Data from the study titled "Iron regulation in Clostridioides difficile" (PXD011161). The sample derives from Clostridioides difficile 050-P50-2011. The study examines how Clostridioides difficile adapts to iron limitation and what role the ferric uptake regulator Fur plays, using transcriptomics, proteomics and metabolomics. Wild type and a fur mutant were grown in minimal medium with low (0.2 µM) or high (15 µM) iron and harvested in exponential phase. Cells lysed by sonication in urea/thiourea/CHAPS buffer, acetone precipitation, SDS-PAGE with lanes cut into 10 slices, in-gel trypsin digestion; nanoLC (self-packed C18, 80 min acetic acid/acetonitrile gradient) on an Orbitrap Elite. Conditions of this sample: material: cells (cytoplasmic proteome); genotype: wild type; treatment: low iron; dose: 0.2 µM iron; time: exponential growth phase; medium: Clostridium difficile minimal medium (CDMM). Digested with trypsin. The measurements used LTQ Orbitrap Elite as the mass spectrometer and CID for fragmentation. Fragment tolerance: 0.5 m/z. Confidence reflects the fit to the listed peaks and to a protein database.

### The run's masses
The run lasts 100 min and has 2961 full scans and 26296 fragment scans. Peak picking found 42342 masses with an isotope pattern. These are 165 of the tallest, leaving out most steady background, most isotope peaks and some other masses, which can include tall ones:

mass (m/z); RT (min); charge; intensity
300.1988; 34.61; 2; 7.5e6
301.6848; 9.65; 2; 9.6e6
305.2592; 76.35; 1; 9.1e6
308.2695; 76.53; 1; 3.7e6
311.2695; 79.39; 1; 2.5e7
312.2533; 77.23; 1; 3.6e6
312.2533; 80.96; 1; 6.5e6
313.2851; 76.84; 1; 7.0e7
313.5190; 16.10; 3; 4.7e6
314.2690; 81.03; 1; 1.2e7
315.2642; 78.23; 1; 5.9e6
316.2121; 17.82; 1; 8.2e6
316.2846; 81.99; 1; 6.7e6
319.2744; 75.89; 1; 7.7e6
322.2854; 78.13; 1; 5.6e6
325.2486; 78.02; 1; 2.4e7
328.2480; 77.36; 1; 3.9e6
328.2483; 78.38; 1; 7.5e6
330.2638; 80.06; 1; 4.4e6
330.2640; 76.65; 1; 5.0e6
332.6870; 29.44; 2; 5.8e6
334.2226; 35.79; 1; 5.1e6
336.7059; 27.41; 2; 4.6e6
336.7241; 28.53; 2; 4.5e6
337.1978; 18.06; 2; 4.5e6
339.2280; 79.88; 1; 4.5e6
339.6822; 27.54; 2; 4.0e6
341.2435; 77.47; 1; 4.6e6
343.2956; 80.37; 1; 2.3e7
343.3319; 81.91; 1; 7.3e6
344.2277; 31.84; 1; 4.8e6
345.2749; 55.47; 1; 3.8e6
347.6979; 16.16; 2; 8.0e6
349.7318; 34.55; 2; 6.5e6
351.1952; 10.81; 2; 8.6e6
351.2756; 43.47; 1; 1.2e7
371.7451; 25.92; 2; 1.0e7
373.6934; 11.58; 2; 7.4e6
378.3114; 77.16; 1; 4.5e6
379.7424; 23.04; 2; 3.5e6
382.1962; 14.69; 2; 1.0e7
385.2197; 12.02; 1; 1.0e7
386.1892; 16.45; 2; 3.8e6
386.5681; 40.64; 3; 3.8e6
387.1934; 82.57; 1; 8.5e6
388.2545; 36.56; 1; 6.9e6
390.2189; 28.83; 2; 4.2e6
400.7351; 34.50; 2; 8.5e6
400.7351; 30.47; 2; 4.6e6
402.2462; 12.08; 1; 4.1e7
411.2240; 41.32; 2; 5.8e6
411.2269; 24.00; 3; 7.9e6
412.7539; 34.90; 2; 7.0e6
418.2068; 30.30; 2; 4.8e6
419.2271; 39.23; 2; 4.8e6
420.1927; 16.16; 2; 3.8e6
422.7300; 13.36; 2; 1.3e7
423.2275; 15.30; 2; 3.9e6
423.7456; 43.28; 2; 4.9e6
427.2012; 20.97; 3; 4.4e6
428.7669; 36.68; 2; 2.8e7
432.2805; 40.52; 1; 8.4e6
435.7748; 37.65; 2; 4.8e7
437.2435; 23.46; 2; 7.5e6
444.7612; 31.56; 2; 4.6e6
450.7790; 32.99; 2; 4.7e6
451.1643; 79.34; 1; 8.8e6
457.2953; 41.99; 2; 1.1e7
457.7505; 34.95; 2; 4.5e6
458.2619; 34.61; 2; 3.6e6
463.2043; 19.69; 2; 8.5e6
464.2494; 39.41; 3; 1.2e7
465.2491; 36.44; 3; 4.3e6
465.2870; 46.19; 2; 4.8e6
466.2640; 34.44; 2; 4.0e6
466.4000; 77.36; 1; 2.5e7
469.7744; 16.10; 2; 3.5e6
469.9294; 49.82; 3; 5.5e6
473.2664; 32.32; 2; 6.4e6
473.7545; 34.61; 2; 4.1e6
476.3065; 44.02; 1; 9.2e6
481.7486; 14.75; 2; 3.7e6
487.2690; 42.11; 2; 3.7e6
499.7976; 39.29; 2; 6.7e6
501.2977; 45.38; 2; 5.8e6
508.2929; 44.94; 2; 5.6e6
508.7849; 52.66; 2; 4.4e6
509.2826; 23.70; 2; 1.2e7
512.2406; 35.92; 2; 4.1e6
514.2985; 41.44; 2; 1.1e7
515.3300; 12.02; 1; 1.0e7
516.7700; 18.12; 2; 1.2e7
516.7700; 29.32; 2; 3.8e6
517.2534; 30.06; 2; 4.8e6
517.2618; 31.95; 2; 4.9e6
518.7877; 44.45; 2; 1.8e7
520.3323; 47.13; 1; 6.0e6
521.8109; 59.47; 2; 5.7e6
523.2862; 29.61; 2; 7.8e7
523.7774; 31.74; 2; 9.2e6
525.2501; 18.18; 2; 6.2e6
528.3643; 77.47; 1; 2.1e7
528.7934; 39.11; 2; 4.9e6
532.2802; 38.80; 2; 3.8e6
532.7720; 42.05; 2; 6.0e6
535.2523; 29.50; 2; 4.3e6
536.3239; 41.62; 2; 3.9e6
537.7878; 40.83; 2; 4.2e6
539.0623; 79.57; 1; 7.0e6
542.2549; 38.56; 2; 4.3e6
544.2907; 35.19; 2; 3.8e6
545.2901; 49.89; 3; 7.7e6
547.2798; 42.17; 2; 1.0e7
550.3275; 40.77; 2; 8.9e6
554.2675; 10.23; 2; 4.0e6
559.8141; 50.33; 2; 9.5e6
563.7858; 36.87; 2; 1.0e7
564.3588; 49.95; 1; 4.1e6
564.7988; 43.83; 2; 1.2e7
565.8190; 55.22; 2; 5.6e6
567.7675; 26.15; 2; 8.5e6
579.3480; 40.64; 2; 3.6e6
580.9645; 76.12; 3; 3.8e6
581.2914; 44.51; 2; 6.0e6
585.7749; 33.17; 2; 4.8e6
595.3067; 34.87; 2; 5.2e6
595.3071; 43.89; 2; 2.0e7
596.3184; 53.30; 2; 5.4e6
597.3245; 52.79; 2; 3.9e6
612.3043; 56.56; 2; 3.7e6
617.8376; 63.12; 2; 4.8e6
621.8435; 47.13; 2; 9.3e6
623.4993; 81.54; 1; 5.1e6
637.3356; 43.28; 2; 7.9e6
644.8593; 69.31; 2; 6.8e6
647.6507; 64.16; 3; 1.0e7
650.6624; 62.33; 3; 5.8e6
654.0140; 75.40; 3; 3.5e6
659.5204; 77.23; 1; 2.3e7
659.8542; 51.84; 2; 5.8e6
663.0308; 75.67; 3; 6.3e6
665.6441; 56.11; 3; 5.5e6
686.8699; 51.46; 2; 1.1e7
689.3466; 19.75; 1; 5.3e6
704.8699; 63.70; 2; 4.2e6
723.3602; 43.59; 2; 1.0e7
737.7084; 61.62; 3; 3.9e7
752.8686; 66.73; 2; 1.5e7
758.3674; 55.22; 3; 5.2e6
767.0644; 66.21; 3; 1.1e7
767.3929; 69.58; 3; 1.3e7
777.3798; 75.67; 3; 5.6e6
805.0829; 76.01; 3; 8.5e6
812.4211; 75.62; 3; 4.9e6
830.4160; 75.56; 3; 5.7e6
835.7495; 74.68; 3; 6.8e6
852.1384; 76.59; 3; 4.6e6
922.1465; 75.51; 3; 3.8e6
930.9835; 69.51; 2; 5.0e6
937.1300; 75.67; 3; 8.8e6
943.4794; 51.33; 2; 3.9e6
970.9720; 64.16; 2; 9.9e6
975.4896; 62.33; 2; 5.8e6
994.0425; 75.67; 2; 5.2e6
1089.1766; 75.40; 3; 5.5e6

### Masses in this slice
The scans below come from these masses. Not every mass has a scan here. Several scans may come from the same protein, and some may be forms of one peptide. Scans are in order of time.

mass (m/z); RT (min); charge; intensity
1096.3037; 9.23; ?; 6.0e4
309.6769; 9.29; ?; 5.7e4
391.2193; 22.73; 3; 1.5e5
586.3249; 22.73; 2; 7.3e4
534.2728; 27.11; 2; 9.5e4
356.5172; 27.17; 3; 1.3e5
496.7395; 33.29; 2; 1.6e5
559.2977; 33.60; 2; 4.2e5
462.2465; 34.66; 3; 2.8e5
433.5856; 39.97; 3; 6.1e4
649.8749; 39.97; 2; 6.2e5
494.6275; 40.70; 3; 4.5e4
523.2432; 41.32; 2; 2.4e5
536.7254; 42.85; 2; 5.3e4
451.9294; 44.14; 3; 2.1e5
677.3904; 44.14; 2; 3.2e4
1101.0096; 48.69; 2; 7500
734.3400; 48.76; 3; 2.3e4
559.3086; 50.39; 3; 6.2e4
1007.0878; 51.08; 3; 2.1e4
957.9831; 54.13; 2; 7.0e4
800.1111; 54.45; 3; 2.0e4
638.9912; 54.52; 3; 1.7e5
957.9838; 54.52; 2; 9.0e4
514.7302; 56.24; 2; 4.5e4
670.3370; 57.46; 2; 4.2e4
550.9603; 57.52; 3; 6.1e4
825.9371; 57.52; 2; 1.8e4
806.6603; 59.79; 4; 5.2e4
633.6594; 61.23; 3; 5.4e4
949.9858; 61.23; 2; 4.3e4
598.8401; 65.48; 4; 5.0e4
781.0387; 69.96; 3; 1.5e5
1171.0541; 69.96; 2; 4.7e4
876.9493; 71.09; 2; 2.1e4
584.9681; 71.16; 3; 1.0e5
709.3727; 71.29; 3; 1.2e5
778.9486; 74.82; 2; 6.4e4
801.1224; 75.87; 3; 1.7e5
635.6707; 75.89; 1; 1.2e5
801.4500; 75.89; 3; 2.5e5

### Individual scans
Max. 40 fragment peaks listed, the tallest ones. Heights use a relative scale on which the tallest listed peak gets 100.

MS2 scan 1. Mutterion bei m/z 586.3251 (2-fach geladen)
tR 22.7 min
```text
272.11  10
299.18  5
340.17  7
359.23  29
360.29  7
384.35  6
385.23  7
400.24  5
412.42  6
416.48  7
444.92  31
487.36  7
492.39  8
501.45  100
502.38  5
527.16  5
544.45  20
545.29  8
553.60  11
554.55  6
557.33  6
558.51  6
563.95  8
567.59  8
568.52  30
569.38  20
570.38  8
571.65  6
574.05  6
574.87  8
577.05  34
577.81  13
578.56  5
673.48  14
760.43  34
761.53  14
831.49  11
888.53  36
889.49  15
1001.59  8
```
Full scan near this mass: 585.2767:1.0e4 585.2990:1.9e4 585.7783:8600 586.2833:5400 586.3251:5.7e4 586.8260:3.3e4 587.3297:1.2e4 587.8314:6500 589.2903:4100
Assignments:
- 272.11: y2 +PR
- 400.24: y3 +K
- 487.36: y4 +S
- 544.45: y5 +G
- 673.48: y6 +E
- 760.43: y7 +S
- 831.49: y8 +A
- 416.48: y8^2
- 888.53: y9 +G
- 444.92: y9^2
- 1001.59: y10 +I
- 501.45: y10^2
- 412.42: b5
- 492.39: y10-18^2
- 384.35: a5
- 577.05: precursor-18^2
- 545.29: y5 isotope
- 761.53: y7 isotope
- 889.49: y9 isotope
Peptide: GIIGASEGSKPR - 99%
From: DNA FtsK/SpoIIIE translocase (ftsK, Q18BI9)

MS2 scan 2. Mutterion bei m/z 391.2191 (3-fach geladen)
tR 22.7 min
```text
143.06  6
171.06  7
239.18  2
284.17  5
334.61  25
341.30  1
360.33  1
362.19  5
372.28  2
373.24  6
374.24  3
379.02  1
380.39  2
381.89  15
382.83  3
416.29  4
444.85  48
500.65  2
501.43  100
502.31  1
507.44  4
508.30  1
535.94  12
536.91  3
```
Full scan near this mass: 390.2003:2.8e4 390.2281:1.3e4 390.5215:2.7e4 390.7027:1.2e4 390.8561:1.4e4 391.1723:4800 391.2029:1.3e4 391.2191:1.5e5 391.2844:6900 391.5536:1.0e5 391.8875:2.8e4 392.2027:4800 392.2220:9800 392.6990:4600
Same neutral mass as scan 1, at another charge and at about the same time. Shared peaks include scan 1's y8^2, y9^2 and y10^2.
Assignments:
- 416.29: y8^2
- 444.85: y9^2 +G
- 501.43: y10^2 +I
- 171.06: b2 +GI
- 284.17: b3 +I
- 143.06: a2
- 334.61: y10^3 or b8-18^2
Peptide: GIIGASEGSKPR - 90%
From: DNA FtsK/SpoIIIE translocase (ftsK, Q18BI9)

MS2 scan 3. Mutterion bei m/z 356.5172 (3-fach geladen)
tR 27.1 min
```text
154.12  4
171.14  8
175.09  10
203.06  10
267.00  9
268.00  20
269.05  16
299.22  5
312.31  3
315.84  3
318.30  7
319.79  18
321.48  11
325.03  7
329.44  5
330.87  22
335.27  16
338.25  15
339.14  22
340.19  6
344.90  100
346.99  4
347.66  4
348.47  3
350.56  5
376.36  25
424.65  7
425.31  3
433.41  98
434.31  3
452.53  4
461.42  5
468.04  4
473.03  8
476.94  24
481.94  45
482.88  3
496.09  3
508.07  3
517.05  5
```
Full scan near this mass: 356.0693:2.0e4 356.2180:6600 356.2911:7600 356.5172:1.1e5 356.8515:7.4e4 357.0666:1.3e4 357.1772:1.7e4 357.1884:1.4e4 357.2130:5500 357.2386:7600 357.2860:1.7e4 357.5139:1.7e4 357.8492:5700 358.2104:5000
Assignments:
- 319.79: y5^2
- 376.36: y6^2 +L
- 433.41: y7^2 +N
- 476.94: y8^2 +S
- 203.06: b2 +DS
- 461.42: b8^2
- 330.87: b6-18^2
- 175.09: a2
Peptide: DSNLTFKDK - 99%
From: DNA FtsK/SpoIIIE translocase (ftsK, Q18BI9)

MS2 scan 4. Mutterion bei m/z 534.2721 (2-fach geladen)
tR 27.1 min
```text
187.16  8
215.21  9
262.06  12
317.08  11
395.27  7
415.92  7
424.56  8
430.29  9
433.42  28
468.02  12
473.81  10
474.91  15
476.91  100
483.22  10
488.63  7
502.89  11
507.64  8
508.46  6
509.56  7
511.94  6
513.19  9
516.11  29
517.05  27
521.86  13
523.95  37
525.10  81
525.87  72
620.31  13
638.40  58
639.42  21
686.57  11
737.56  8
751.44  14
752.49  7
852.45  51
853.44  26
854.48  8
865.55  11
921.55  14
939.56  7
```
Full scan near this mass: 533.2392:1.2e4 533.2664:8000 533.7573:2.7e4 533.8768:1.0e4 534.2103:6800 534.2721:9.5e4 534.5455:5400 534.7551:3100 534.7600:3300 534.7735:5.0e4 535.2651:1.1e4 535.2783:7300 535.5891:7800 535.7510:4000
Assignments:
- 262.06: y2 +DK
- 638.40: y5 +TFK
- 751.44: y6 +L
- 865.55: y7 +N
- 433.42: y7^2
- 476.91: y8^2 +S
- 317.08: b3 +DSN
- 430.29: b4 +L
- 921.55: b8
- 620.31: y5-18
- 468.02: y8-18^2
- 513.19: b5-18
- 525.10: precursor-18^2
- 639.42: y5 isotope
- 752.49: y6 isotope
Peptide: DSNLTFKDK - 99%
From: DNA FtsK/SpoIIIE translocase (ftsK, Q18BI9)

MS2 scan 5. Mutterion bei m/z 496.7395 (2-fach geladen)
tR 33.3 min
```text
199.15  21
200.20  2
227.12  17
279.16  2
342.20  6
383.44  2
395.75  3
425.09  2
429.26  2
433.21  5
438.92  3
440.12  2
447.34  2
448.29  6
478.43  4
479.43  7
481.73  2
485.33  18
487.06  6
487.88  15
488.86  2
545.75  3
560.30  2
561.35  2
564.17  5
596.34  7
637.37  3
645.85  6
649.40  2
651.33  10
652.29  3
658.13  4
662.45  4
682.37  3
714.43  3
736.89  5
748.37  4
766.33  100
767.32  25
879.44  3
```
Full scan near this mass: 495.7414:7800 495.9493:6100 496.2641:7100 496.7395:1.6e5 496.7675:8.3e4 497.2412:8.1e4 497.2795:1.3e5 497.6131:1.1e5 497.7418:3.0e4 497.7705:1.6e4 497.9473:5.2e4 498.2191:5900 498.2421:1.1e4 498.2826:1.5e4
Assignments:
- 433.21: y3 +EER
- 564.17: y4 +M
- 651.33: y5 +S
- 766.33: y6 +D
- 879.44: y7 +I
- 227.12: b2 +LI
- 342.20: b3 +D
- 429.26: b4 +S
- 560.30: b5 +M
- 748.37: y6-18
- 199.15: a2
- 487.88: precursor-18^2
- 652.29: y5 isotope
- 767.32: y6 isotope
Peptide: LIDSMEER - 99%
From: DNA FtsK/SpoIIIE translocase (ftsK, Q18BI9)

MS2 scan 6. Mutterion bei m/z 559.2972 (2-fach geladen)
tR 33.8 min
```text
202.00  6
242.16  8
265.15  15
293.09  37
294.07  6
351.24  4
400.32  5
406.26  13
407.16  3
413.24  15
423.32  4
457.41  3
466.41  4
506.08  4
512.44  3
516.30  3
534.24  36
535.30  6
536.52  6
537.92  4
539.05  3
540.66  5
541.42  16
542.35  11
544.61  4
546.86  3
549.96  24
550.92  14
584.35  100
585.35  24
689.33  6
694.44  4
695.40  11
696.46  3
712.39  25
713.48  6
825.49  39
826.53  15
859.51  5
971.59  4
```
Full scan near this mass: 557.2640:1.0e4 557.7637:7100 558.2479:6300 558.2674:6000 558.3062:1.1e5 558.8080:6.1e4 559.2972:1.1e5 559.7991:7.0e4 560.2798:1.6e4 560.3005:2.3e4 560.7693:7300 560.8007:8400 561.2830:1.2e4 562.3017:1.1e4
Assignments:
- 400.32: y4
- 584.35: y6 +PS
- 712.39: y7 +Q
- 825.49: y8 +I
- 413.24: y8^2
- 293.09: b2 +YE
- 406.26: b3 +I
- 534.24: b4 +Q
- 971.59: b9
- 694.44: y7-18
- 695.40: y7-17
- 516.30: b4-18
- 265.15: a2
- 407.16: b3 isotope
- 535.30: b4 isotope
- 585.35: y6 isotope
- 696.46: y7-17 isotope
- 713.48: y7 isotope
- 826.53: y8 isotope
Peptide: YEIQPSPGVK - 99%
From: DNA FtsK/SpoIIIE translocase (ftsK, Q18BI9)

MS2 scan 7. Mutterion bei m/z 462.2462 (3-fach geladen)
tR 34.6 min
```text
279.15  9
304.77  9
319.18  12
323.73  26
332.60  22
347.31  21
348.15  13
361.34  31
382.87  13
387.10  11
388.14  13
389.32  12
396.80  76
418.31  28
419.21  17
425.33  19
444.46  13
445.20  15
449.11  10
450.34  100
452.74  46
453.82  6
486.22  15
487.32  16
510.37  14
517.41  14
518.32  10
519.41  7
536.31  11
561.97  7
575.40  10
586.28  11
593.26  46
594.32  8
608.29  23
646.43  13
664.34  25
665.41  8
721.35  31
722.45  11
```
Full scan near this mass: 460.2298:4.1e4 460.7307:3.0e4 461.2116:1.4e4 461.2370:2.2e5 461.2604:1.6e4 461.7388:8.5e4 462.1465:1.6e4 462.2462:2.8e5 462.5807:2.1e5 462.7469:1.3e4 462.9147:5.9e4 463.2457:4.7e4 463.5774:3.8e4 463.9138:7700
Assignments:
- 348.15: y4
- 449.11: y5 +T
- 536.31: y6 +S
- 593.26: y7 +G
- 664.34: y8 +A
- 332.60: y8^2
- 608.29: b5
- 304.77: b5^2
- 721.35: b6 +I
- 361.34: b6^2
- 396.80: b7^2 +A
- 425.33: b8^2 +G
- 561.97: y12-18^2
- 510.37: b10-18^2
- 594.32: y7 isotope
- 665.41: y8 isotope
- 722.45: b6 isotope
Peptide: M(+15.99)PHLLIAGSTGSGK - 90%
From: DNA FtsK/SpoIIIE translocase (ftsK, Q18BI9)

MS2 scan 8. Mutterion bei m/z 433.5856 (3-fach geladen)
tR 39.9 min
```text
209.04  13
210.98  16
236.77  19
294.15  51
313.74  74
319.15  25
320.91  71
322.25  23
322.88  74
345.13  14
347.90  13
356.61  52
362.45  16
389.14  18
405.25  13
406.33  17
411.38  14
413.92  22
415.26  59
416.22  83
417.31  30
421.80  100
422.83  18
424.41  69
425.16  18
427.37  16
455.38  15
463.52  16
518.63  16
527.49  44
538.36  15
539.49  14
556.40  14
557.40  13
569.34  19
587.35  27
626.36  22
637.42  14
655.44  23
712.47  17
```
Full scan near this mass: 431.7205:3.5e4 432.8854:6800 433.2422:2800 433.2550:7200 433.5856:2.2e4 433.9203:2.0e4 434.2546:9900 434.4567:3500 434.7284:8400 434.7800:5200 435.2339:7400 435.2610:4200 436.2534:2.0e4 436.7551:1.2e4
Assignments:
- 587.35: y5
- 294.15: y5^2
- 322.88: y6^2 +G
- 455.38: b4
- 556.40: b5 +T
- 655.44: b6 +V
- 712.47: b7 +G
- 356.61: b7^2
- 405.25: b8^2 +P
- 569.34: y5-18
- 538.36: b5-18
- 637.42: b6-18
- 347.90: b7-18^2
Peptide: INQVTVGPTITR - 99%
From: DNA FtsK/SpoIIIE translocase (ftsK, Q18BI9)

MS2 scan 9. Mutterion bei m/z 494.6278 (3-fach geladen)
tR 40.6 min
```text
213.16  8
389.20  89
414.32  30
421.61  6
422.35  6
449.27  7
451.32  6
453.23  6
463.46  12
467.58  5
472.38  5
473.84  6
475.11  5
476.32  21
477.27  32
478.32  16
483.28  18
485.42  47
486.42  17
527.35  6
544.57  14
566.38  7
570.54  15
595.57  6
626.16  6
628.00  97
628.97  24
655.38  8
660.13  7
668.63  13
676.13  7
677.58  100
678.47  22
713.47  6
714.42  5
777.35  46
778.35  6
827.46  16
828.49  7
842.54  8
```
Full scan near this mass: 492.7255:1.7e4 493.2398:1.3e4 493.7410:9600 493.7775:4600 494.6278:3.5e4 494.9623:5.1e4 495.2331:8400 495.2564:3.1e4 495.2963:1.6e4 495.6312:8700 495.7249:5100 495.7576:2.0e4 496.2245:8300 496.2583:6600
Assignments:
- 389.20: y3 +IEK
- 827.46: y7
- 414.32: y7^2
- 570.54: y10^2 +IAK
- 628.00: y11^2 +D
- 677.58: y12^2 +V
- 527.35: b5
- 655.38: b6 +K
- 668.63: b12^2 or y12-18^2
- 828.49: y7 isotope
Peptide: KVDIAKPNLNIEK - 99%
From: DNA FtsK/SpoIIIE translocase (ftsK, Q18BI9)

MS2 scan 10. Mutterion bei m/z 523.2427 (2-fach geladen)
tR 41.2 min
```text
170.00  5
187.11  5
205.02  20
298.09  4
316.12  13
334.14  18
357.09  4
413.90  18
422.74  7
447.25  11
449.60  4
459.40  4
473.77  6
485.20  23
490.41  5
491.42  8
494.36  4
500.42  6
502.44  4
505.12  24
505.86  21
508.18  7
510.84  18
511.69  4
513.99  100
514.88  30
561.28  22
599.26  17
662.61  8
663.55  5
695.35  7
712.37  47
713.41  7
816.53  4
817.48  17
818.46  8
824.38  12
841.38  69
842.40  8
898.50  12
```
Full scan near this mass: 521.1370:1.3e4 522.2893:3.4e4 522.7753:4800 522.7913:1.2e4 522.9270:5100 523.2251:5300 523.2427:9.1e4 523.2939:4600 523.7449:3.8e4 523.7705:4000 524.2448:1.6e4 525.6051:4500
Assignments:
- 205.02: y2 +GE
- 334.14: y3 +E
- 447.25: y4 +L
- 561.28: y5 +N
- 357.09: b3 +QDL
- 485.20: b4 +Q
- 599.26: b5 +N
- 712.37: b6 +L
- 841.38: b7 +E
- 898.50: b8 +G
- 187.11: y2-18
- 316.12: y3-18
- 695.35: b6-17
- 824.38: b7-17
- 513.99: precursor-18^2
- 713.41: b6 isotope
- 842.40: b7 isotope
Peptide: QDLQNLEGE - 99%
From: DNA FtsK/SpoIIIE translocase (ftsK, Q18BI9)

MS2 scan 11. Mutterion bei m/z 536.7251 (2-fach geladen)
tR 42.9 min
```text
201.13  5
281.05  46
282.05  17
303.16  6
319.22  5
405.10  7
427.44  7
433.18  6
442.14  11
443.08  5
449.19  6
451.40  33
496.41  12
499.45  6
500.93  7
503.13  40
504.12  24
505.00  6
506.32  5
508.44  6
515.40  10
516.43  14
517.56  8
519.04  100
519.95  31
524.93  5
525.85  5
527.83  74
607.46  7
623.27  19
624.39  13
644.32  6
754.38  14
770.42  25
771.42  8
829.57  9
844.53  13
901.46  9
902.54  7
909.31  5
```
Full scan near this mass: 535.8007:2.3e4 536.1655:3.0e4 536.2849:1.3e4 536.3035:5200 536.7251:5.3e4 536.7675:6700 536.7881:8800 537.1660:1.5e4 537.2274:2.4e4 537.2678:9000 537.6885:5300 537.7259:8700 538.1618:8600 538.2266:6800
Assignments:
- 623.27: y5
- 770.42: y6 +F
- 901.46: y7 +M
- 451.40: y7^2
- 303.16: b3 +GNM
- 433.18: b4-17
- 909.31: b8-17
- 527.83: precursor-18^2
- 771.42: y6 isotope
Peptide: GNMFDDVM(+15.99)K - 85%; else GNM(+15.99)FDDVMK - 10%
Too few site-determining ions to place the modification firmly.
From: DNA FtsK/SpoIIIE translocase (ftsK, Q18BI9)

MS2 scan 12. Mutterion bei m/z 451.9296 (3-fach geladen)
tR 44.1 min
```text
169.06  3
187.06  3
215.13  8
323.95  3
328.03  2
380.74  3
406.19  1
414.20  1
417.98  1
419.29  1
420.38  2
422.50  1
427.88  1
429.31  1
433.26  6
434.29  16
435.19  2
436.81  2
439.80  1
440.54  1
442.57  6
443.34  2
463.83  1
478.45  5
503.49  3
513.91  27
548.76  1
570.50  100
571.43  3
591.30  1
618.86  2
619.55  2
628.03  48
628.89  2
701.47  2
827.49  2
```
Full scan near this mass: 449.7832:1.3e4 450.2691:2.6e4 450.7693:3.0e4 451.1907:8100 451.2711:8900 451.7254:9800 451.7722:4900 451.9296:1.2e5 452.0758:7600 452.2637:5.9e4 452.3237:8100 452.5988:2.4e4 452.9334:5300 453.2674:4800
Assignments:
- 503.49: y4
- 478.45: y8^2
- 513.91: y9^2 +A
- 570.50: y10^2 +I
- 380.74: y10^3
- 628.03: y11^2 +D
- 215.13: b2 +VD
- 187.06: a2
Peptide: VDIAKPNLNIEK - 95%
From: DNA FtsK/SpoIIIE translocase (ftsK, Q18BI9)

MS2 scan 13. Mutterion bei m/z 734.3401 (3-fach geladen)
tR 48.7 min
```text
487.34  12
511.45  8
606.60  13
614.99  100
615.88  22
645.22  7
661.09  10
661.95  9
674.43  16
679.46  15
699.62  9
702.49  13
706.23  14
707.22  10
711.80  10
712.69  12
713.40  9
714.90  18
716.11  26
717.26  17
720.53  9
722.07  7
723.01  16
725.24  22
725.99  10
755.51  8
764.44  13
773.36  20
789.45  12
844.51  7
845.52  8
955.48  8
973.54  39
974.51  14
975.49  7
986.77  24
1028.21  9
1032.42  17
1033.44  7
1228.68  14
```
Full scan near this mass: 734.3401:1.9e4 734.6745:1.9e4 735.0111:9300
Assignments:
- 511.45: y4
- 789.45: y6 +DY
- 1032.42: y8 +NE
- 1228.68: y10 +PV
- 614.99: y10^2
- 679.46: y11^2 +E
- 714.90: y12^2 +A
- 986.77: y17^2
- 773.36: b7
- 844.51: b8 +A
- 973.54: b9 +E
- 487.34: b9^2
- 1028.21: b18^2
- 955.48: b9-18
- 674.43: y5 or b6
- 764.44: y13^2 or b14^2
- 974.51: b9 isotope
- 1033.44: y8 isotope
Peptide: TQPM(+15.99)SIVAEPVNEDYSNYK - 90%
From: DNA FtsK/SpoIIIE translocase (ftsK, Q18BI9)

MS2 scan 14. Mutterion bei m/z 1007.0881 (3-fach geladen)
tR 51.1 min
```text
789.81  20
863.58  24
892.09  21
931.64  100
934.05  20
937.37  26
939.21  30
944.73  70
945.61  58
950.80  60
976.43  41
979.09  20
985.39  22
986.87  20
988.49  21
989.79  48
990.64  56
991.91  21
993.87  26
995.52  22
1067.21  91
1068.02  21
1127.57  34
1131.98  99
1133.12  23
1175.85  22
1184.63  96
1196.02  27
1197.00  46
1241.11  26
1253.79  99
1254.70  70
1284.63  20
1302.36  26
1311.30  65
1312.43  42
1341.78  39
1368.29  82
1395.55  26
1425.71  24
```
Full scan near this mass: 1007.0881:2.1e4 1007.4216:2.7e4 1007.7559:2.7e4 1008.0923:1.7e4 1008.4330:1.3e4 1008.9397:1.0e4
Assignments:
- 990.64: y9
- 789.81: y14^2
- 863.58: y15^2 +F
- 1067.21: y18^2 +DEY
- 1131.98: y19^2 +E
- 1196.02: y20^2 +E
- 1253.79: y21^2 +D
- 1311.30: y22^2 +D
- 1368.29: y23^2 +N
- 985.39: b9-17
Peptide: GLNNDDEEDEYFEEENSDGVDDKTIK - 90%
From: DNA FtsK/SpoIIIE translocase (ftsK, Q18BI9)

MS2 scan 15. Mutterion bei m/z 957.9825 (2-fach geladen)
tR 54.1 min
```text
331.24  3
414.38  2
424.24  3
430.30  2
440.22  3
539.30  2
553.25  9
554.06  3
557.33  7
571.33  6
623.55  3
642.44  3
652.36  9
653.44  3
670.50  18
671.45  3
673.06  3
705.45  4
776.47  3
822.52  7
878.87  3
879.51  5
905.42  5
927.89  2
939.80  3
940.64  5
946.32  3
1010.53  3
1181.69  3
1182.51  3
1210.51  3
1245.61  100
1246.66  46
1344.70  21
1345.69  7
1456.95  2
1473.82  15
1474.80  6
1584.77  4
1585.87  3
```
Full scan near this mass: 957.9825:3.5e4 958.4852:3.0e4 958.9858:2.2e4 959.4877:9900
Assignments:
- 331.24: y3 +GVR
- 430.30: y4 +V
- 705.45: y6 +QM(+15.99)
- 776.47: y7 +A
- 905.42: y8 +E
- 1245.61: y11 +PNE
- 623.55: y11^2
- 1344.70: y12 +V
- 673.06: y12^2
- 1473.82: y13 +E
- 822.52: y15^2 +GI
- 878.87: y16^2 +I
- 571.33: b6
- 670.50: b7 +V
- 1010.53: b10 +PNE
- 1210.51: b12 +EA
- 1584.77: b15 +QM(+15.99)V
- 424.24: b5-18
- 553.25: b6-18
- 652.36: b7-18
- 414.38: a5
- 642.44: a7
- 554.06: b6-18 isotope
- 653.44: b7-18 isotope
- 671.45: b7 isotope
- 1246.66: y11 isotope
- 1345.69: y12 isotope
- 1474.80: y13 isotope
- 1585.87: b15 isotope
Peptide: SAIGIEVPNEEAQM(+15.99)VGVR - 99%
From: DNA FtsK/SpoIIIE translocase (ftsK, Q18BI9)

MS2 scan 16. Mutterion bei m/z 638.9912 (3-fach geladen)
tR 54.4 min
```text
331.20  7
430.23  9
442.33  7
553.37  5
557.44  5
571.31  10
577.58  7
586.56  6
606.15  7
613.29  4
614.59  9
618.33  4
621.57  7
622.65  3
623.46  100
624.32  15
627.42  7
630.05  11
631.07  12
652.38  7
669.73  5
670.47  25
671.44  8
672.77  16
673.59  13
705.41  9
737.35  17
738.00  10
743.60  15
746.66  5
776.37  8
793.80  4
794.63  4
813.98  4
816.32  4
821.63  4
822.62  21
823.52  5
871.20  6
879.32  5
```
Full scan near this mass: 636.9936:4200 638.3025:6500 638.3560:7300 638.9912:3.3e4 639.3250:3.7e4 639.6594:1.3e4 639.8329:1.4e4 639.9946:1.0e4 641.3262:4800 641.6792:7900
Same neutral mass as scan 15, at another charge and at about the same time. Shared peaks include that scan's b7, y3, y4, y6, y7, y11^2, y12^2 and y15^2.
Assignments:
- 331.20: y3 +GVR
- 430.23: y4 +V
- 705.41: y6 +QM(+15.99)
- 776.37: y7 +A
- 623.46: y11^2
- 672.77: y12^2 +V
- 737.35: y13^2 +E
- 822.62: y15^2 +GI
- 442.33: b5
- 571.31: b6 +E
- 670.47: b7 +V
- 743.60: b14^2
- 821.63: b16^2 +VG
- 553.37: b6-18
- 652.38: b7-18
- 671.44: b7 isotope
Peptide: SAIGIEVPNEEAQM(+15.99)VGVR - 99%
From: DNA FtsK/SpoIIIE translocase (ftsK, Q18BI9)

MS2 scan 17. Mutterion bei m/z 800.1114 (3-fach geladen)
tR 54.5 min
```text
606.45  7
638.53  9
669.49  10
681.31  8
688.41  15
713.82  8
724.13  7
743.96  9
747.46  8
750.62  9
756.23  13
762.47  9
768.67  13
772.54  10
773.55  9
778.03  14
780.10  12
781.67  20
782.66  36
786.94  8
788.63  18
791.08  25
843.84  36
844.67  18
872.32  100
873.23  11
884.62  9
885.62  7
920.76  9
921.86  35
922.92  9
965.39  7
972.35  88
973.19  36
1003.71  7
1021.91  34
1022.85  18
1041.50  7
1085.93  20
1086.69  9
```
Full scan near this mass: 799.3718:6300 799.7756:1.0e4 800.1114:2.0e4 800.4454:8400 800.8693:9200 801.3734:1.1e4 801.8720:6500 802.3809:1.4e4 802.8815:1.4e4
Assignments:
- 872.32: y16^2
- 921.86: y17^2 +V
- 972.35: y18^2 +T
- 1021.91: y19^2 +V
- 1085.93: y20^2 +Q
- 724.13: y20^3
- 786.94: b14^2
- 778.03: b14-18^2
- 843.84: y15^2 or b15^2
Peptide: INQVTVGPTITRYEIQPSPGVK isolated at M+1 - 70%; else INQVTVGPTITRYEIQ(+0.98)PSPGVK - 15%
The extra dalton could be deamidation or an isotope peak.
From: DNA FtsK/SpoIIIE translocase (ftsK, Q18BI9)

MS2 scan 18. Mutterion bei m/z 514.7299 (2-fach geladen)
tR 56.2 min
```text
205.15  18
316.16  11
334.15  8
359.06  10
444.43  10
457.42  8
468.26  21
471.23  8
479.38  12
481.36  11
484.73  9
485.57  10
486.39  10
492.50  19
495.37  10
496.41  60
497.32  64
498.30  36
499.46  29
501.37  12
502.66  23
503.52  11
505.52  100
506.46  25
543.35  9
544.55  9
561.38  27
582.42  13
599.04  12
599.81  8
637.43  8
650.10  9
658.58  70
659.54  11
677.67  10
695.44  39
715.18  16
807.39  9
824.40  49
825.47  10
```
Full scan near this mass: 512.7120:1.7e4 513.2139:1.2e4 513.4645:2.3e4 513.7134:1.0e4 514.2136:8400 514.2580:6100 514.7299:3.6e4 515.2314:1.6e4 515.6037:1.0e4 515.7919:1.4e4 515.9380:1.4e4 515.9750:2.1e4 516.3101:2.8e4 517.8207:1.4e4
Against scan 10, this peptide measures about 17.03 Da lighter. Recurring here: that scan's y2, y3 and y5. Moved by the same mass: that scan's b4 to 468.26, b5 to 582.42, b6 to 695.44, b7 to 824.40.
Assignments:
- 205.15: y2 +GE
- 334.15: y3 +E
- 561.38: y5 +NL
- 468.26: b4
- 582.42: b5 +N
- 695.44: b6 +L
- 824.40: b7 +E
- 316.16: y3-18
- 543.35: y5-18
- 807.39: b7-17
- 505.52: precursor-18^2
- 825.47: b7 isotope
Peptide: (-17.03)-QDLQNLEGE - 98%
From: DNA FtsK/SpoIIIE translocase (ftsK, Q18BI9)

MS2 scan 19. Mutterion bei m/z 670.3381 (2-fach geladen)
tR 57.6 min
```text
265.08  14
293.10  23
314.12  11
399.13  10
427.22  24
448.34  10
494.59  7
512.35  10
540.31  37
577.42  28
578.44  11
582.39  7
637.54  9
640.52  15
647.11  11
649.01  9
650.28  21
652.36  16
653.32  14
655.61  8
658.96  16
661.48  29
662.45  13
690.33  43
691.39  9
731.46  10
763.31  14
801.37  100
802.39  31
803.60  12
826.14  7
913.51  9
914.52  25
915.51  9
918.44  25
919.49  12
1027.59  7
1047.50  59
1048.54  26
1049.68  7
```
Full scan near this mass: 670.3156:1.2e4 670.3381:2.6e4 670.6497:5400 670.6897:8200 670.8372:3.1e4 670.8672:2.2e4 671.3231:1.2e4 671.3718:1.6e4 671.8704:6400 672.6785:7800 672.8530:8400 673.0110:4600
Assignments:
- 448.34: y4
- 577.42: y5 +E
- 690.33: y6 +I
- 918.44: y8 +DI
- 1047.50: y9 +E
- 293.10: b2 +YE
- 650.28: b5 +EDI
- 763.31: b6 +I
- 265.08: a2
- 661.48: precursor-18^2
- 578.44: y5 isotope
- 691.39: y6 isotope
- 919.49: y8 isotope
- 1048.54: y9 isotope
Peptide: YEEDIIETISK - 99%
From: DNA FtsK/SpoIIIE translocase (ftsK, Q18BI9)

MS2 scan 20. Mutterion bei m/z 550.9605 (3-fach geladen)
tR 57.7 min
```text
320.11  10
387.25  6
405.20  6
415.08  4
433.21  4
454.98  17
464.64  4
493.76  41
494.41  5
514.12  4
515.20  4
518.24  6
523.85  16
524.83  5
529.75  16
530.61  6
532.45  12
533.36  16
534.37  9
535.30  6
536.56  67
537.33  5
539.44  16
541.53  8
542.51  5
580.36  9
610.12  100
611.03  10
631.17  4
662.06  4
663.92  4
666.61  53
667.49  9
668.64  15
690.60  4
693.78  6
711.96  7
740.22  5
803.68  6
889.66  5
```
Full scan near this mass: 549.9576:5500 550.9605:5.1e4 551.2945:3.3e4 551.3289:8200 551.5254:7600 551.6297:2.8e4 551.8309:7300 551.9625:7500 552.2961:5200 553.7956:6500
Assignments:
- 454.98: y9^2
- 536.56: y10^2 +Y
- 610.12: y11^2 +F
- 666.61: y12^2 +L
- 493.76: y13^3 +M(+15.99)
- 320.11: b3 +GDM(+15.99)
- 433.21: b4 +L
- 580.36: b5 +F
- 415.08: b4-18
- 532.45: b10-18^2 or y14^3
Peptide: GDM(+15.99)LFYPLGAAKPVR - 90%
From: DNA FtsK/SpoIIIE translocase (ftsK, Q18BI9)

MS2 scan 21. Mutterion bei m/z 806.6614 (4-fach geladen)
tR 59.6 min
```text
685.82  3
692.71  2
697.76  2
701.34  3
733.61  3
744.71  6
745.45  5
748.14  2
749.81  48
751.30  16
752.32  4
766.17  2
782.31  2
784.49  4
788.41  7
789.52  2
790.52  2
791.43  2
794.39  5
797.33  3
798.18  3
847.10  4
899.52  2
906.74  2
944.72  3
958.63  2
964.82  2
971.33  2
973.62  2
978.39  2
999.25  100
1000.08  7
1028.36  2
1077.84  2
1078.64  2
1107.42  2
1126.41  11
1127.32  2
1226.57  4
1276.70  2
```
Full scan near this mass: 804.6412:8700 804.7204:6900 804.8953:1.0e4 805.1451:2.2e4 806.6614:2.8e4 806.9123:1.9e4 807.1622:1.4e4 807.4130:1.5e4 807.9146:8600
Assignments:
- 906.74: y15^2
- 1126.41: y19^2
- 751.30: y19^3
- 999.25: y26^3
- 973.62: b9
Peptide: TQPM(+15.99)SIVAEPVNEDYSNYKKPSIELLNK - 90%
From: DNA FtsK/SpoIIIE translocase (ftsK, Q18BI9)

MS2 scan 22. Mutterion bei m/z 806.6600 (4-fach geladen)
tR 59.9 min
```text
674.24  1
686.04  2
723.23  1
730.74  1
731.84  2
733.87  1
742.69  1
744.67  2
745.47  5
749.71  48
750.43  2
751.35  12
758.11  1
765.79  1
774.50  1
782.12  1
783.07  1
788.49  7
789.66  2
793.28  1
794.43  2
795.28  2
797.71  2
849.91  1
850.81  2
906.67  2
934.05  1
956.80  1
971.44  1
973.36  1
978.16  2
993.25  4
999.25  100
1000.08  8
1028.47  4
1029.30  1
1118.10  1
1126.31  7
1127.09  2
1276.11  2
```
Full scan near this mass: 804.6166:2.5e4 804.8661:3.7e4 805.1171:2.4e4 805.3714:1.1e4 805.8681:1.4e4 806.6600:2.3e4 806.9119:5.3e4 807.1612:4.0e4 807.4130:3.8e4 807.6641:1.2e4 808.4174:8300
Same precursor as scan 21 and at about the same time. Recurring here: scan 21's y19^2, y19^3 and y26^3.
Assignments:
- 1126.31: y19^2
- 751.35: y19^3
- 1276.11: y22^2 +VAE
- 999.25: y26^3
Peptide: TQPM(+15.99)SIVAEPVNEDYSNYKKPSIELLNK - 90%
From: DNA FtsK/SpoIIIE translocase (ftsK, Q18BI9)

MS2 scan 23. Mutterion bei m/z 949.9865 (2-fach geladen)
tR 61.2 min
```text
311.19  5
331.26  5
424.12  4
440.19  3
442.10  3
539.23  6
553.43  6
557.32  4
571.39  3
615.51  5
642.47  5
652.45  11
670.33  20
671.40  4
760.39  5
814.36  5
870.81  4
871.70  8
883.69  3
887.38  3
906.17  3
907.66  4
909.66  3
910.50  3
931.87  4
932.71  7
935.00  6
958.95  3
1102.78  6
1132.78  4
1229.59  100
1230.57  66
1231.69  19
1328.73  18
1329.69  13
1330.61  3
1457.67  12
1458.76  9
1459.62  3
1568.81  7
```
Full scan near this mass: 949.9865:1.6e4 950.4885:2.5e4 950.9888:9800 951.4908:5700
Compared with scan 15, the neutral mass is about 15.99 Da lighter. Shared peaks include scan 15's b6, b7 and y3. Moved by the same mass, divided by the ion's charge: scan 15's b15 to 1568.81, y7 to 760.39, y11 to 1229.59, y11^2 to 615.51, y12 to 1328.73.
Assignments:
- 331.26: y3 +GVR
- 760.39: y7
- 1229.59: y11
- 615.51: y11^2
- 1328.73: y12 +V
- 1457.67: y13 +E
- 814.36: y15^2 +GI
- 571.39: b6
- 670.33: b7 +V
- 1568.81: b15
- 311.19: b4-18
- 424.12: b5-18
- 553.43: b6-18
- 652.45: b7-18
- 642.47: a7
- 1230.57: y11 isotope
- 1329.69: y12 isotope
- 1458.76: y13 isotope
Peptide: SAIGIEVPNEEAQMVGVR - 99%
From: DNA FtsK/SpoIIIE translocase (ftsK, Q18BI9)

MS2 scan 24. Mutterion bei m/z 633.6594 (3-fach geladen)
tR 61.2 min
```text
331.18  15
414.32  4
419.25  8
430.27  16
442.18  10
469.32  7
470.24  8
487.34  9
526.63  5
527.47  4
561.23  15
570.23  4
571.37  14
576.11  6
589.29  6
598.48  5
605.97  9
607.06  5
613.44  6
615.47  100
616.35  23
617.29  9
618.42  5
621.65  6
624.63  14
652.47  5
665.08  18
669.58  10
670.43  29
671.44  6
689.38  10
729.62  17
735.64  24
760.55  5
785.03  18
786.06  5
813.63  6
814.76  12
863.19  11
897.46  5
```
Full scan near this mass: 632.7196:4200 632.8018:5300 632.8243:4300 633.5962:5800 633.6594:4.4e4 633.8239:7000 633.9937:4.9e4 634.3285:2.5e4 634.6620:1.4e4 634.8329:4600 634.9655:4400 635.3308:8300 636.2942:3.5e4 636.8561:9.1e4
The same neutral mass as scan 23, in a different charge state and at about the same time. Recurring here: that scan's b6, b7, y3, y7, y11^2 and y15^2.
Assignments:
- 331.18: y3 +GVR
- 430.27: y4 +V
- 561.23: y5 +M
- 689.38: y6 +Q
- 760.55: y7 +A
- 615.47: y11^2
- 665.08: y12^2 +V
- 729.62: y13^2 +E
- 814.76: y15^2 +GI
- 442.18: b5
- 571.37: b6 +E
- 670.43: b7 +V
- 570.23: b11^2
- 605.97: b12^2 +A
- 735.64: b14^2 +QM
- 785.03: b15^2 +V
- 813.63: b16^2 +G
- 863.19: b17^2 +V
- 652.47: b7-18
Peptide: SAIGIEVPNEEAQMVGVR - 99%
From: DNA FtsK/SpoIIIE translocase (ftsK, Q18BI9)

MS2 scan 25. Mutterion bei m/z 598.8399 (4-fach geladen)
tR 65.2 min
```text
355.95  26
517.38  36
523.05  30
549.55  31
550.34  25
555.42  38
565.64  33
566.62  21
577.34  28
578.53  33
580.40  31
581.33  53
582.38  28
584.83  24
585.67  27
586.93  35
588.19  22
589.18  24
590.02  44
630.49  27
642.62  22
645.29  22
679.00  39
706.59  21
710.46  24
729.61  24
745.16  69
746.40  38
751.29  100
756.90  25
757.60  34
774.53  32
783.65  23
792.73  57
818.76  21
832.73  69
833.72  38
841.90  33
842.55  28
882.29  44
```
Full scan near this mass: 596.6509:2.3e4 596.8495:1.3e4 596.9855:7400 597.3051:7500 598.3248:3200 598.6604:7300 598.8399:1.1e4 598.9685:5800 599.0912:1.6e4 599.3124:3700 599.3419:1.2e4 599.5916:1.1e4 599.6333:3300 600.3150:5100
Assignments:
- 517.38: y5
- 630.49: y6 +I
- 729.61: y7 +V
- 642.62: y12^2
- 706.59: y13^2 +Q
- 756.90: y14^2 +T
- 792.73: y15^2 +A
- 841.90: y16^2 +V
- 710.46: b7
- 355.95: b7^2
- 832.73: b16^2
- 882.29: b17^2 +V
- 679.00: b20^3 +ITG
- 783.65: y15-18^2
- 555.42: b11^2 or b16^3
Peptide: AAGM(+15.99)HLIVATQRPSVDVITGVIK - 90%
From: DNA FtsK/SpoIIIE translocase (ftsK, Q18BI9)

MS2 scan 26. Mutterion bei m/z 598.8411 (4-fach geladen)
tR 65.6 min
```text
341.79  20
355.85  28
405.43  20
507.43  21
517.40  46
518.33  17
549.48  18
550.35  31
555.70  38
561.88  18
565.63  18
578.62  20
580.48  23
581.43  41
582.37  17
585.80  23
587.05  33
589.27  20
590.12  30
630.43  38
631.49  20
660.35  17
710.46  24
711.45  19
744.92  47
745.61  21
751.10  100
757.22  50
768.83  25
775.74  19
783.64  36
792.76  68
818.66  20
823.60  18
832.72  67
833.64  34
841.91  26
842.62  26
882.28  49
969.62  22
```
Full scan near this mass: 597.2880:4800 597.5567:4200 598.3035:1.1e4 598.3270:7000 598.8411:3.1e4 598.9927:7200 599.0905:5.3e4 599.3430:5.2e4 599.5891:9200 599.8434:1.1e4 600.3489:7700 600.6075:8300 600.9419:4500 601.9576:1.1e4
The same precursor as scan 25 and at about the same time. The peaks in common include that scan's b7^2, b16^2, b17^2, y5, y6, y14^2, y15^2 and y16^2.
Assignments:
- 517.40: y5
- 630.43: y6 +I
- 757.22: y14^2
- 792.76: y15^2 +A
- 841.91: y16^2 +V
- 561.88: y16^3
- 751.10: y21^3
- 710.46: b7
- 355.85: b7^2
- 405.43: b8^2 +V
- 832.72: b16^2
- 882.28: b17^2 +V
- 823.60: b16-18^2
- 555.70: b11^2 or b16^3
- 518.33: y5 isotope
- 631.49: y6 isotope
Peptide: AAGM(+15.99)HLIVATQRPSVDVITGVIK - 90%
From: DNA FtsK/SpoIIIE translocase (ftsK, Q18BI9)

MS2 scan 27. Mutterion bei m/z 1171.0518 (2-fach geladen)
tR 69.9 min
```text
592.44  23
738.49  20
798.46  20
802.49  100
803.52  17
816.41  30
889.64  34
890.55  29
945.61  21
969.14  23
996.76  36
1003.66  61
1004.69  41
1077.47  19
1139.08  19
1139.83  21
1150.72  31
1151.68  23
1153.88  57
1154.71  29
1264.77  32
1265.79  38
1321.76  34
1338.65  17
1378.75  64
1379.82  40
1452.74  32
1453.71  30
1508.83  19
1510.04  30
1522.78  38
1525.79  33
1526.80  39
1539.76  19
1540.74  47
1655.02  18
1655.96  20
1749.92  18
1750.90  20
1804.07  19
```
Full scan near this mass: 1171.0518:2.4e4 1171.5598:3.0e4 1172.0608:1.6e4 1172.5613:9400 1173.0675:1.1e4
Assignments:
- 592.44: y6
- 802.49: y8 +PL
- 889.64: y9 +S
- 1003.66: y10 +N
- 1150.72: y11 +F
- 1264.77: y12 +N
- 1378.75: y13 +N
- 1525.79: y14 +F
- 1655.02: y15 +E
- 816.41: b7
- 1077.47: b9 +FN
- 1338.65: b11 +NF
- 1452.74: b12 +N
- 1539.76: b13 +S
- 1749.92: b15 +PL
- 1508.83: y14-17
- 798.46: b7-18
- 945.61: b8-18
- 1522.78: b13-17
- 803.52: y8 isotope
- 1004.69: y10 isotope
- 1151.68: y11 isotope
- 1379.82: y13 isotope
- 1453.71: b12 isotope
- 1526.80: y14 isotope
- 1655.96: y15 isotope
- 1750.90: b15 isotope
Peptide: EVLESEEFNNFNSPLAM(+15.99)GLGK - 90%
From: DNA FtsK/SpoIIIE translocase (ftsK, Q18BI9)

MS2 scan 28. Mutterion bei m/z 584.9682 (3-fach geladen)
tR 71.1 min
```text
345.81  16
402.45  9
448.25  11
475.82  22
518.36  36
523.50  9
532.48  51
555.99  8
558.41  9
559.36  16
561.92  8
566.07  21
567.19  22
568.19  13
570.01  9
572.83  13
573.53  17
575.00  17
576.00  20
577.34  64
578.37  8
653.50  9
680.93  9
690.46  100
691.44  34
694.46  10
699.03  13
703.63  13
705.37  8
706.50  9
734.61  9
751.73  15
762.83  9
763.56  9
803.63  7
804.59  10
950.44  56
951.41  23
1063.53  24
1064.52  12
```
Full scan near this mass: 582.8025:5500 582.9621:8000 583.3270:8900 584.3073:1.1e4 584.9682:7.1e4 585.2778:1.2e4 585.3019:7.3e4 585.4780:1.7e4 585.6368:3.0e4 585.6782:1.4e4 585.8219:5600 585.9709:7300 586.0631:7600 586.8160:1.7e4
Against scan 19, this peptide measures about 413.22 Da heavier. Shared peaks include scan 19's y4 and y6. Moved by the same mass: scan 19's b2 to 706.50 (b6 here), b5 to 1063.53 (b9 here).
Assignments:
- 448.25: y4
- 690.46: y6 +IE
- 345.81: y6^2
- 803.63: y7 +I
- 402.45: y7^2
- 734.61: y12^2
- 706.50: b6
- 950.44: b8 +ED
- 475.82: b8^2
- 1063.53: b9 +I
- 532.48: b9^2
- 653.50: b11^2 +IE
- 523.50: b9-18^2
- 559.36: b5-18 or y5-18
- 577.34: y5 or b5
- 691.44: y6 isotope
- 951.41: b8 isotope
- 1064.52: b9 isotope
Peptide: DGIKYEEDIIETISK - 99%
From: DNA FtsK/SpoIIIE translocase (ftsK, Q18BI9)

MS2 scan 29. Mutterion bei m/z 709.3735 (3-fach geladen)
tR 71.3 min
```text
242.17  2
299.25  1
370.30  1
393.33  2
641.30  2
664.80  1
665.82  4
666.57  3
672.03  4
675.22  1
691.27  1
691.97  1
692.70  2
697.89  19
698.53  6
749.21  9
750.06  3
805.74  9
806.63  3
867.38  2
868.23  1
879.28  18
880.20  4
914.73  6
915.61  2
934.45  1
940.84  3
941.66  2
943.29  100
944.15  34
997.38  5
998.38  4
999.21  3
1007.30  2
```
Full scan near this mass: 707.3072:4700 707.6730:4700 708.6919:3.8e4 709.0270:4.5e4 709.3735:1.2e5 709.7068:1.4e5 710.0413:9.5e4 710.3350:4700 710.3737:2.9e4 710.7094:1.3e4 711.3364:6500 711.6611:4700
Assignments:
- 393.33: y3 +FVK
- 749.21: y13^2
- 805.74: y14^2 +I
- 879.28: y15^2 +F
- 914.73: y16^2 +A
- 943.29: y17^2 +G
- 242.17: b2 +LQ
- 940.84: b17^2
Peptide: LQGAFISESESEKVIDFVK - 99%
From: DNA FtsK/SpoIIIE translocase (ftsK, Q18BI9)

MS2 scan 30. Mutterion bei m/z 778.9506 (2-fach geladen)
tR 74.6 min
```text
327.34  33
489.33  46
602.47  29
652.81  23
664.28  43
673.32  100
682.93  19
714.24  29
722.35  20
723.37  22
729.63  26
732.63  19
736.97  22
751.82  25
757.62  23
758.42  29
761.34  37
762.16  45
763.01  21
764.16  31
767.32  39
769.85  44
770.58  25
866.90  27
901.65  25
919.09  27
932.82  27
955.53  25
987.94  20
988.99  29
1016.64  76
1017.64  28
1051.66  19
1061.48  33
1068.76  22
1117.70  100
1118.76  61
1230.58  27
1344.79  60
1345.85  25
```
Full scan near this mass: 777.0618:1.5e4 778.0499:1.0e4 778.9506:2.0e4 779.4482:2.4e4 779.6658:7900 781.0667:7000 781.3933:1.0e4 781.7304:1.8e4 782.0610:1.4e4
Assignments:
- 489.33: y5
- 602.47: y6 +L
- 901.65: y9 +DIA
- 1016.64: y10 +D
- 1117.70: y11 +T
- 1344.79: y13 +NL
- 327.34: b3 +IVN
- 955.53: b9
- 1068.76: b10 +L
- 1051.66: b10-17
- 673.32: y7 or y13^2
- 769.85: precursor-18^2
- 1017.64: y10 isotope
- 1118.76: y11 isotope
- 1345.85: y13 isotope
Peptide: IVNLTDDIALSLAAK - 99%
From: DNA FtsK/SpoIIIE translocase (ftsK, Q18BI9)

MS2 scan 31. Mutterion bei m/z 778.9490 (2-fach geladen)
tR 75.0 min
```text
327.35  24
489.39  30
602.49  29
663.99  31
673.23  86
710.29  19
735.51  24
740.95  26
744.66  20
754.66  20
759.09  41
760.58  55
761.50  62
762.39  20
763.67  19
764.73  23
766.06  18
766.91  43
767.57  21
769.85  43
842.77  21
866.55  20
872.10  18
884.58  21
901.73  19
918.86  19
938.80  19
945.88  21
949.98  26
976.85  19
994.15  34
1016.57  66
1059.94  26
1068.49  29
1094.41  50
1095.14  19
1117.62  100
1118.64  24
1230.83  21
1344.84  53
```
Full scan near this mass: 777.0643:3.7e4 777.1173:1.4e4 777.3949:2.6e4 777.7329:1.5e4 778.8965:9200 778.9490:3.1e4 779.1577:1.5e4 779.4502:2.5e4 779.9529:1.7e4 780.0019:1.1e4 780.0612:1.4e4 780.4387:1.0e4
The same precursor as scan 30 and at about the same time. Recurring here: scan 30's b3, b10, y5, y6, y9, y10, y11 and y13.
Assignments:
- 489.39: y5
- 602.49: y6 +L
- 901.73: y9 +DIA
- 1016.57: y10 +D
- 1117.62: y11 +T
- 1230.83: y12 +L
- 1344.84: y13 +N
- 327.35: b3 +IVN
- 884.58: b8
- 1068.49: b10 +AL
- 866.55: b8-18
- 673.23: y13^2 or y7
- 769.85: precursor-18^2
- 1118.64: y11 isotope
Peptide: IVNLTDDIALSLAAK - 99%
From: DNA FtsK/SpoIIIE translocase (ftsK, Q18BI9)

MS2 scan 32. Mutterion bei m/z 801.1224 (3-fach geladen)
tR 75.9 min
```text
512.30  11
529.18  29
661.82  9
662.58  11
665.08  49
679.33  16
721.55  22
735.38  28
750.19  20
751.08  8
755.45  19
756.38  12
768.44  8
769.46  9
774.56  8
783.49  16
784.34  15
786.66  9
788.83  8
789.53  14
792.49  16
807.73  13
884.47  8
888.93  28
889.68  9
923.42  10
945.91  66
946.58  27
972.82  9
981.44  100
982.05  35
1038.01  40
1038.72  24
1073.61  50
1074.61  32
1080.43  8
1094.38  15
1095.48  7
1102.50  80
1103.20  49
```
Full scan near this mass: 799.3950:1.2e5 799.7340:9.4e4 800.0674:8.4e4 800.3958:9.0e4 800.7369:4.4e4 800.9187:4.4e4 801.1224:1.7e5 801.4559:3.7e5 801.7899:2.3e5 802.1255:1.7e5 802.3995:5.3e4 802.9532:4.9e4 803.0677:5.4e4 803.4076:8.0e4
Assignments:
- 755.45: y7
- 665.08: y12^2
- 721.55: y13^2 +I
- 750.19: y14^2 +G
- 888.93: y16^2 +YN
- 945.91: y17^2 +N
- 1038.01: y19^2 +LA
- 1102.50: y20^2 +E
- 735.38: y20^3
- 768.44: y21^3 +V
- 512.30: b5
- 789.53: b7 +NY
- 1073.61: b10 +NGI
- 981.44: y9 or y18^2
- 756.38: y7 isotope
- 1074.61: b10 isotope
Peptide: VVELANYNGIPHLLIPVVTDPK - 99%
From: DNA FtsK/SpoIIIE translocase (ftsK, Q18BI9)

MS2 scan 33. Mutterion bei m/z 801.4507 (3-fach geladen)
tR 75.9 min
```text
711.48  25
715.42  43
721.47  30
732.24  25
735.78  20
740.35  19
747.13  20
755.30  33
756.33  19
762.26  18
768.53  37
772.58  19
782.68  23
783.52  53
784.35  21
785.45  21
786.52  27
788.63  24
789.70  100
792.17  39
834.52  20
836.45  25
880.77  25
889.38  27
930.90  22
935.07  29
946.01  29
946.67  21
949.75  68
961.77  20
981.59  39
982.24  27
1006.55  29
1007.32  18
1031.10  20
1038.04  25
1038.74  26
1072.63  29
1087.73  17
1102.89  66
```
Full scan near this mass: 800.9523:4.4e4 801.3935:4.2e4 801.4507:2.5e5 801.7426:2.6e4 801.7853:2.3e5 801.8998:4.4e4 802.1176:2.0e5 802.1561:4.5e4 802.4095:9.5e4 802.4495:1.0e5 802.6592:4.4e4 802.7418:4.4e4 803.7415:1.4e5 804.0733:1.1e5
Assignments: none
Peptide: none found

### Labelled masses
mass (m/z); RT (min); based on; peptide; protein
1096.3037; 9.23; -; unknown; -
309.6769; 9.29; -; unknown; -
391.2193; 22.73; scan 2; GIIGASEGSKPR; ftsK
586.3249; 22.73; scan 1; GIIGASEGSKPR; ftsK
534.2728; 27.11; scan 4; DSNLTFKDK; ftsK
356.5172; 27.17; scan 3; DSNLTFKDK; ftsK
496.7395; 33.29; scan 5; LIDSMEER; ftsK
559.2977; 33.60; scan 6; YEIQPSPGVK; ftsK
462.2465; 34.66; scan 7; M(+15.99)PHLLIAGSTGSGK; ftsK
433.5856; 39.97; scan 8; INQVTVGPTITR; ftsK
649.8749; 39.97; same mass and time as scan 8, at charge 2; INQVTVGPTITR; ftsK
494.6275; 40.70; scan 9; KVDIAKPNLNIEK; ftsK
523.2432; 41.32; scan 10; QDLQNLEGE; ftsK
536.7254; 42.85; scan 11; GNMFDDVM(+15.99)K (site uncertain); ftsK
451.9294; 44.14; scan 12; VDIAKPNLNIEK; ftsK
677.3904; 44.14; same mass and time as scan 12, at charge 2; VDIAKPNLNIEK; ftsK
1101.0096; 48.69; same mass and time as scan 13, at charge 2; TQPM(+15.99)SIVAEPVNEDYSNYK; ftsK
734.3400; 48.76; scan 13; TQPM(+15.99)SIVAEPVNEDYSNYK; ftsK
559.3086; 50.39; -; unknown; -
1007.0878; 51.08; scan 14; GLNNDDEEDEYFEEENSDGVDDKTIK; ftsK
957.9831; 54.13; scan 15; SAIGIEVPNEEAQM(+15.99)VGVR; ftsK
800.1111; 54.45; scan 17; INQVTVGPTITRYEIQPSPGVK isolated at M+1 (uncertain); ftsK
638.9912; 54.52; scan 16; SAIGIEVPNEEAQM(+15.99)VGVR; ftsK
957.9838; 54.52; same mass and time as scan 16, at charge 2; SAIGIEVPNEEAQM(+15.99)VGVR; ftsK
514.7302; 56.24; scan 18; (-17.03)-QDLQNLEGE; ftsK
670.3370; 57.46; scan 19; YEEDIIETISK; ftsK
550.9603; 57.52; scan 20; GDM(+15.99)LFYPLGAAKPVR; ftsK
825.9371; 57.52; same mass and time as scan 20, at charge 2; GDM(+15.99)LFYPLGAAKPVR; ftsK
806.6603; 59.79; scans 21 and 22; TQPM(+15.99)SIVAEPVNEDYSNYKKPSIELLNK; ftsK
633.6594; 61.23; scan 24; SAIGIEVPNEEAQMVGVR; ftsK
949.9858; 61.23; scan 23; SAIGIEVPNEEAQMVGVR; ftsK
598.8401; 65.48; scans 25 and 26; AAGM(+15.99)HLIVATQRPSVDVITGVIK; ftsK
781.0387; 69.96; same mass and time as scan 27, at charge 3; EVLESEEFNNFNSPLAM(+15.99)GLGK; ftsK
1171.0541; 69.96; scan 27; EVLESEEFNNFNSPLAM(+15.99)GLGK; ftsK
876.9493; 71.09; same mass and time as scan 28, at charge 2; DGIKYEEDIIETISK; ftsK
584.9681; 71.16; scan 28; DGIKYEEDIIETISK; ftsK
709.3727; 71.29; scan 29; LQGAFISESESEKVIDFVK; ftsK
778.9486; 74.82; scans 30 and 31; IVNLTDDIALSLAAK; ftsK
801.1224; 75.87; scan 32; VVELANYNGIPHLLIPVVTDPK; ftsK
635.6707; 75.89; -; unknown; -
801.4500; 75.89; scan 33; unknown; -

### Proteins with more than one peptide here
- Scans 1, 2, 3, 4, 5, 6, 7, 8, 9, 10, 11, 12, 13, 14, 15, 16, 17, 18, 19, 20, 21, 22, 23, 24, 25, 26, 27, 28, 29, 30, 31 and 32: 23 peptides of DNA FtsK/SpoIIIE translocase (ftsK, Q18BI9). These scans cover residues 118-126, 190-198, 233-258, 305-345, 378-399, 403-417, 429-467, 481-494, 523-544, 617-639, 672-705, 710-724, 769-788 and 795-803 of its 803 residues.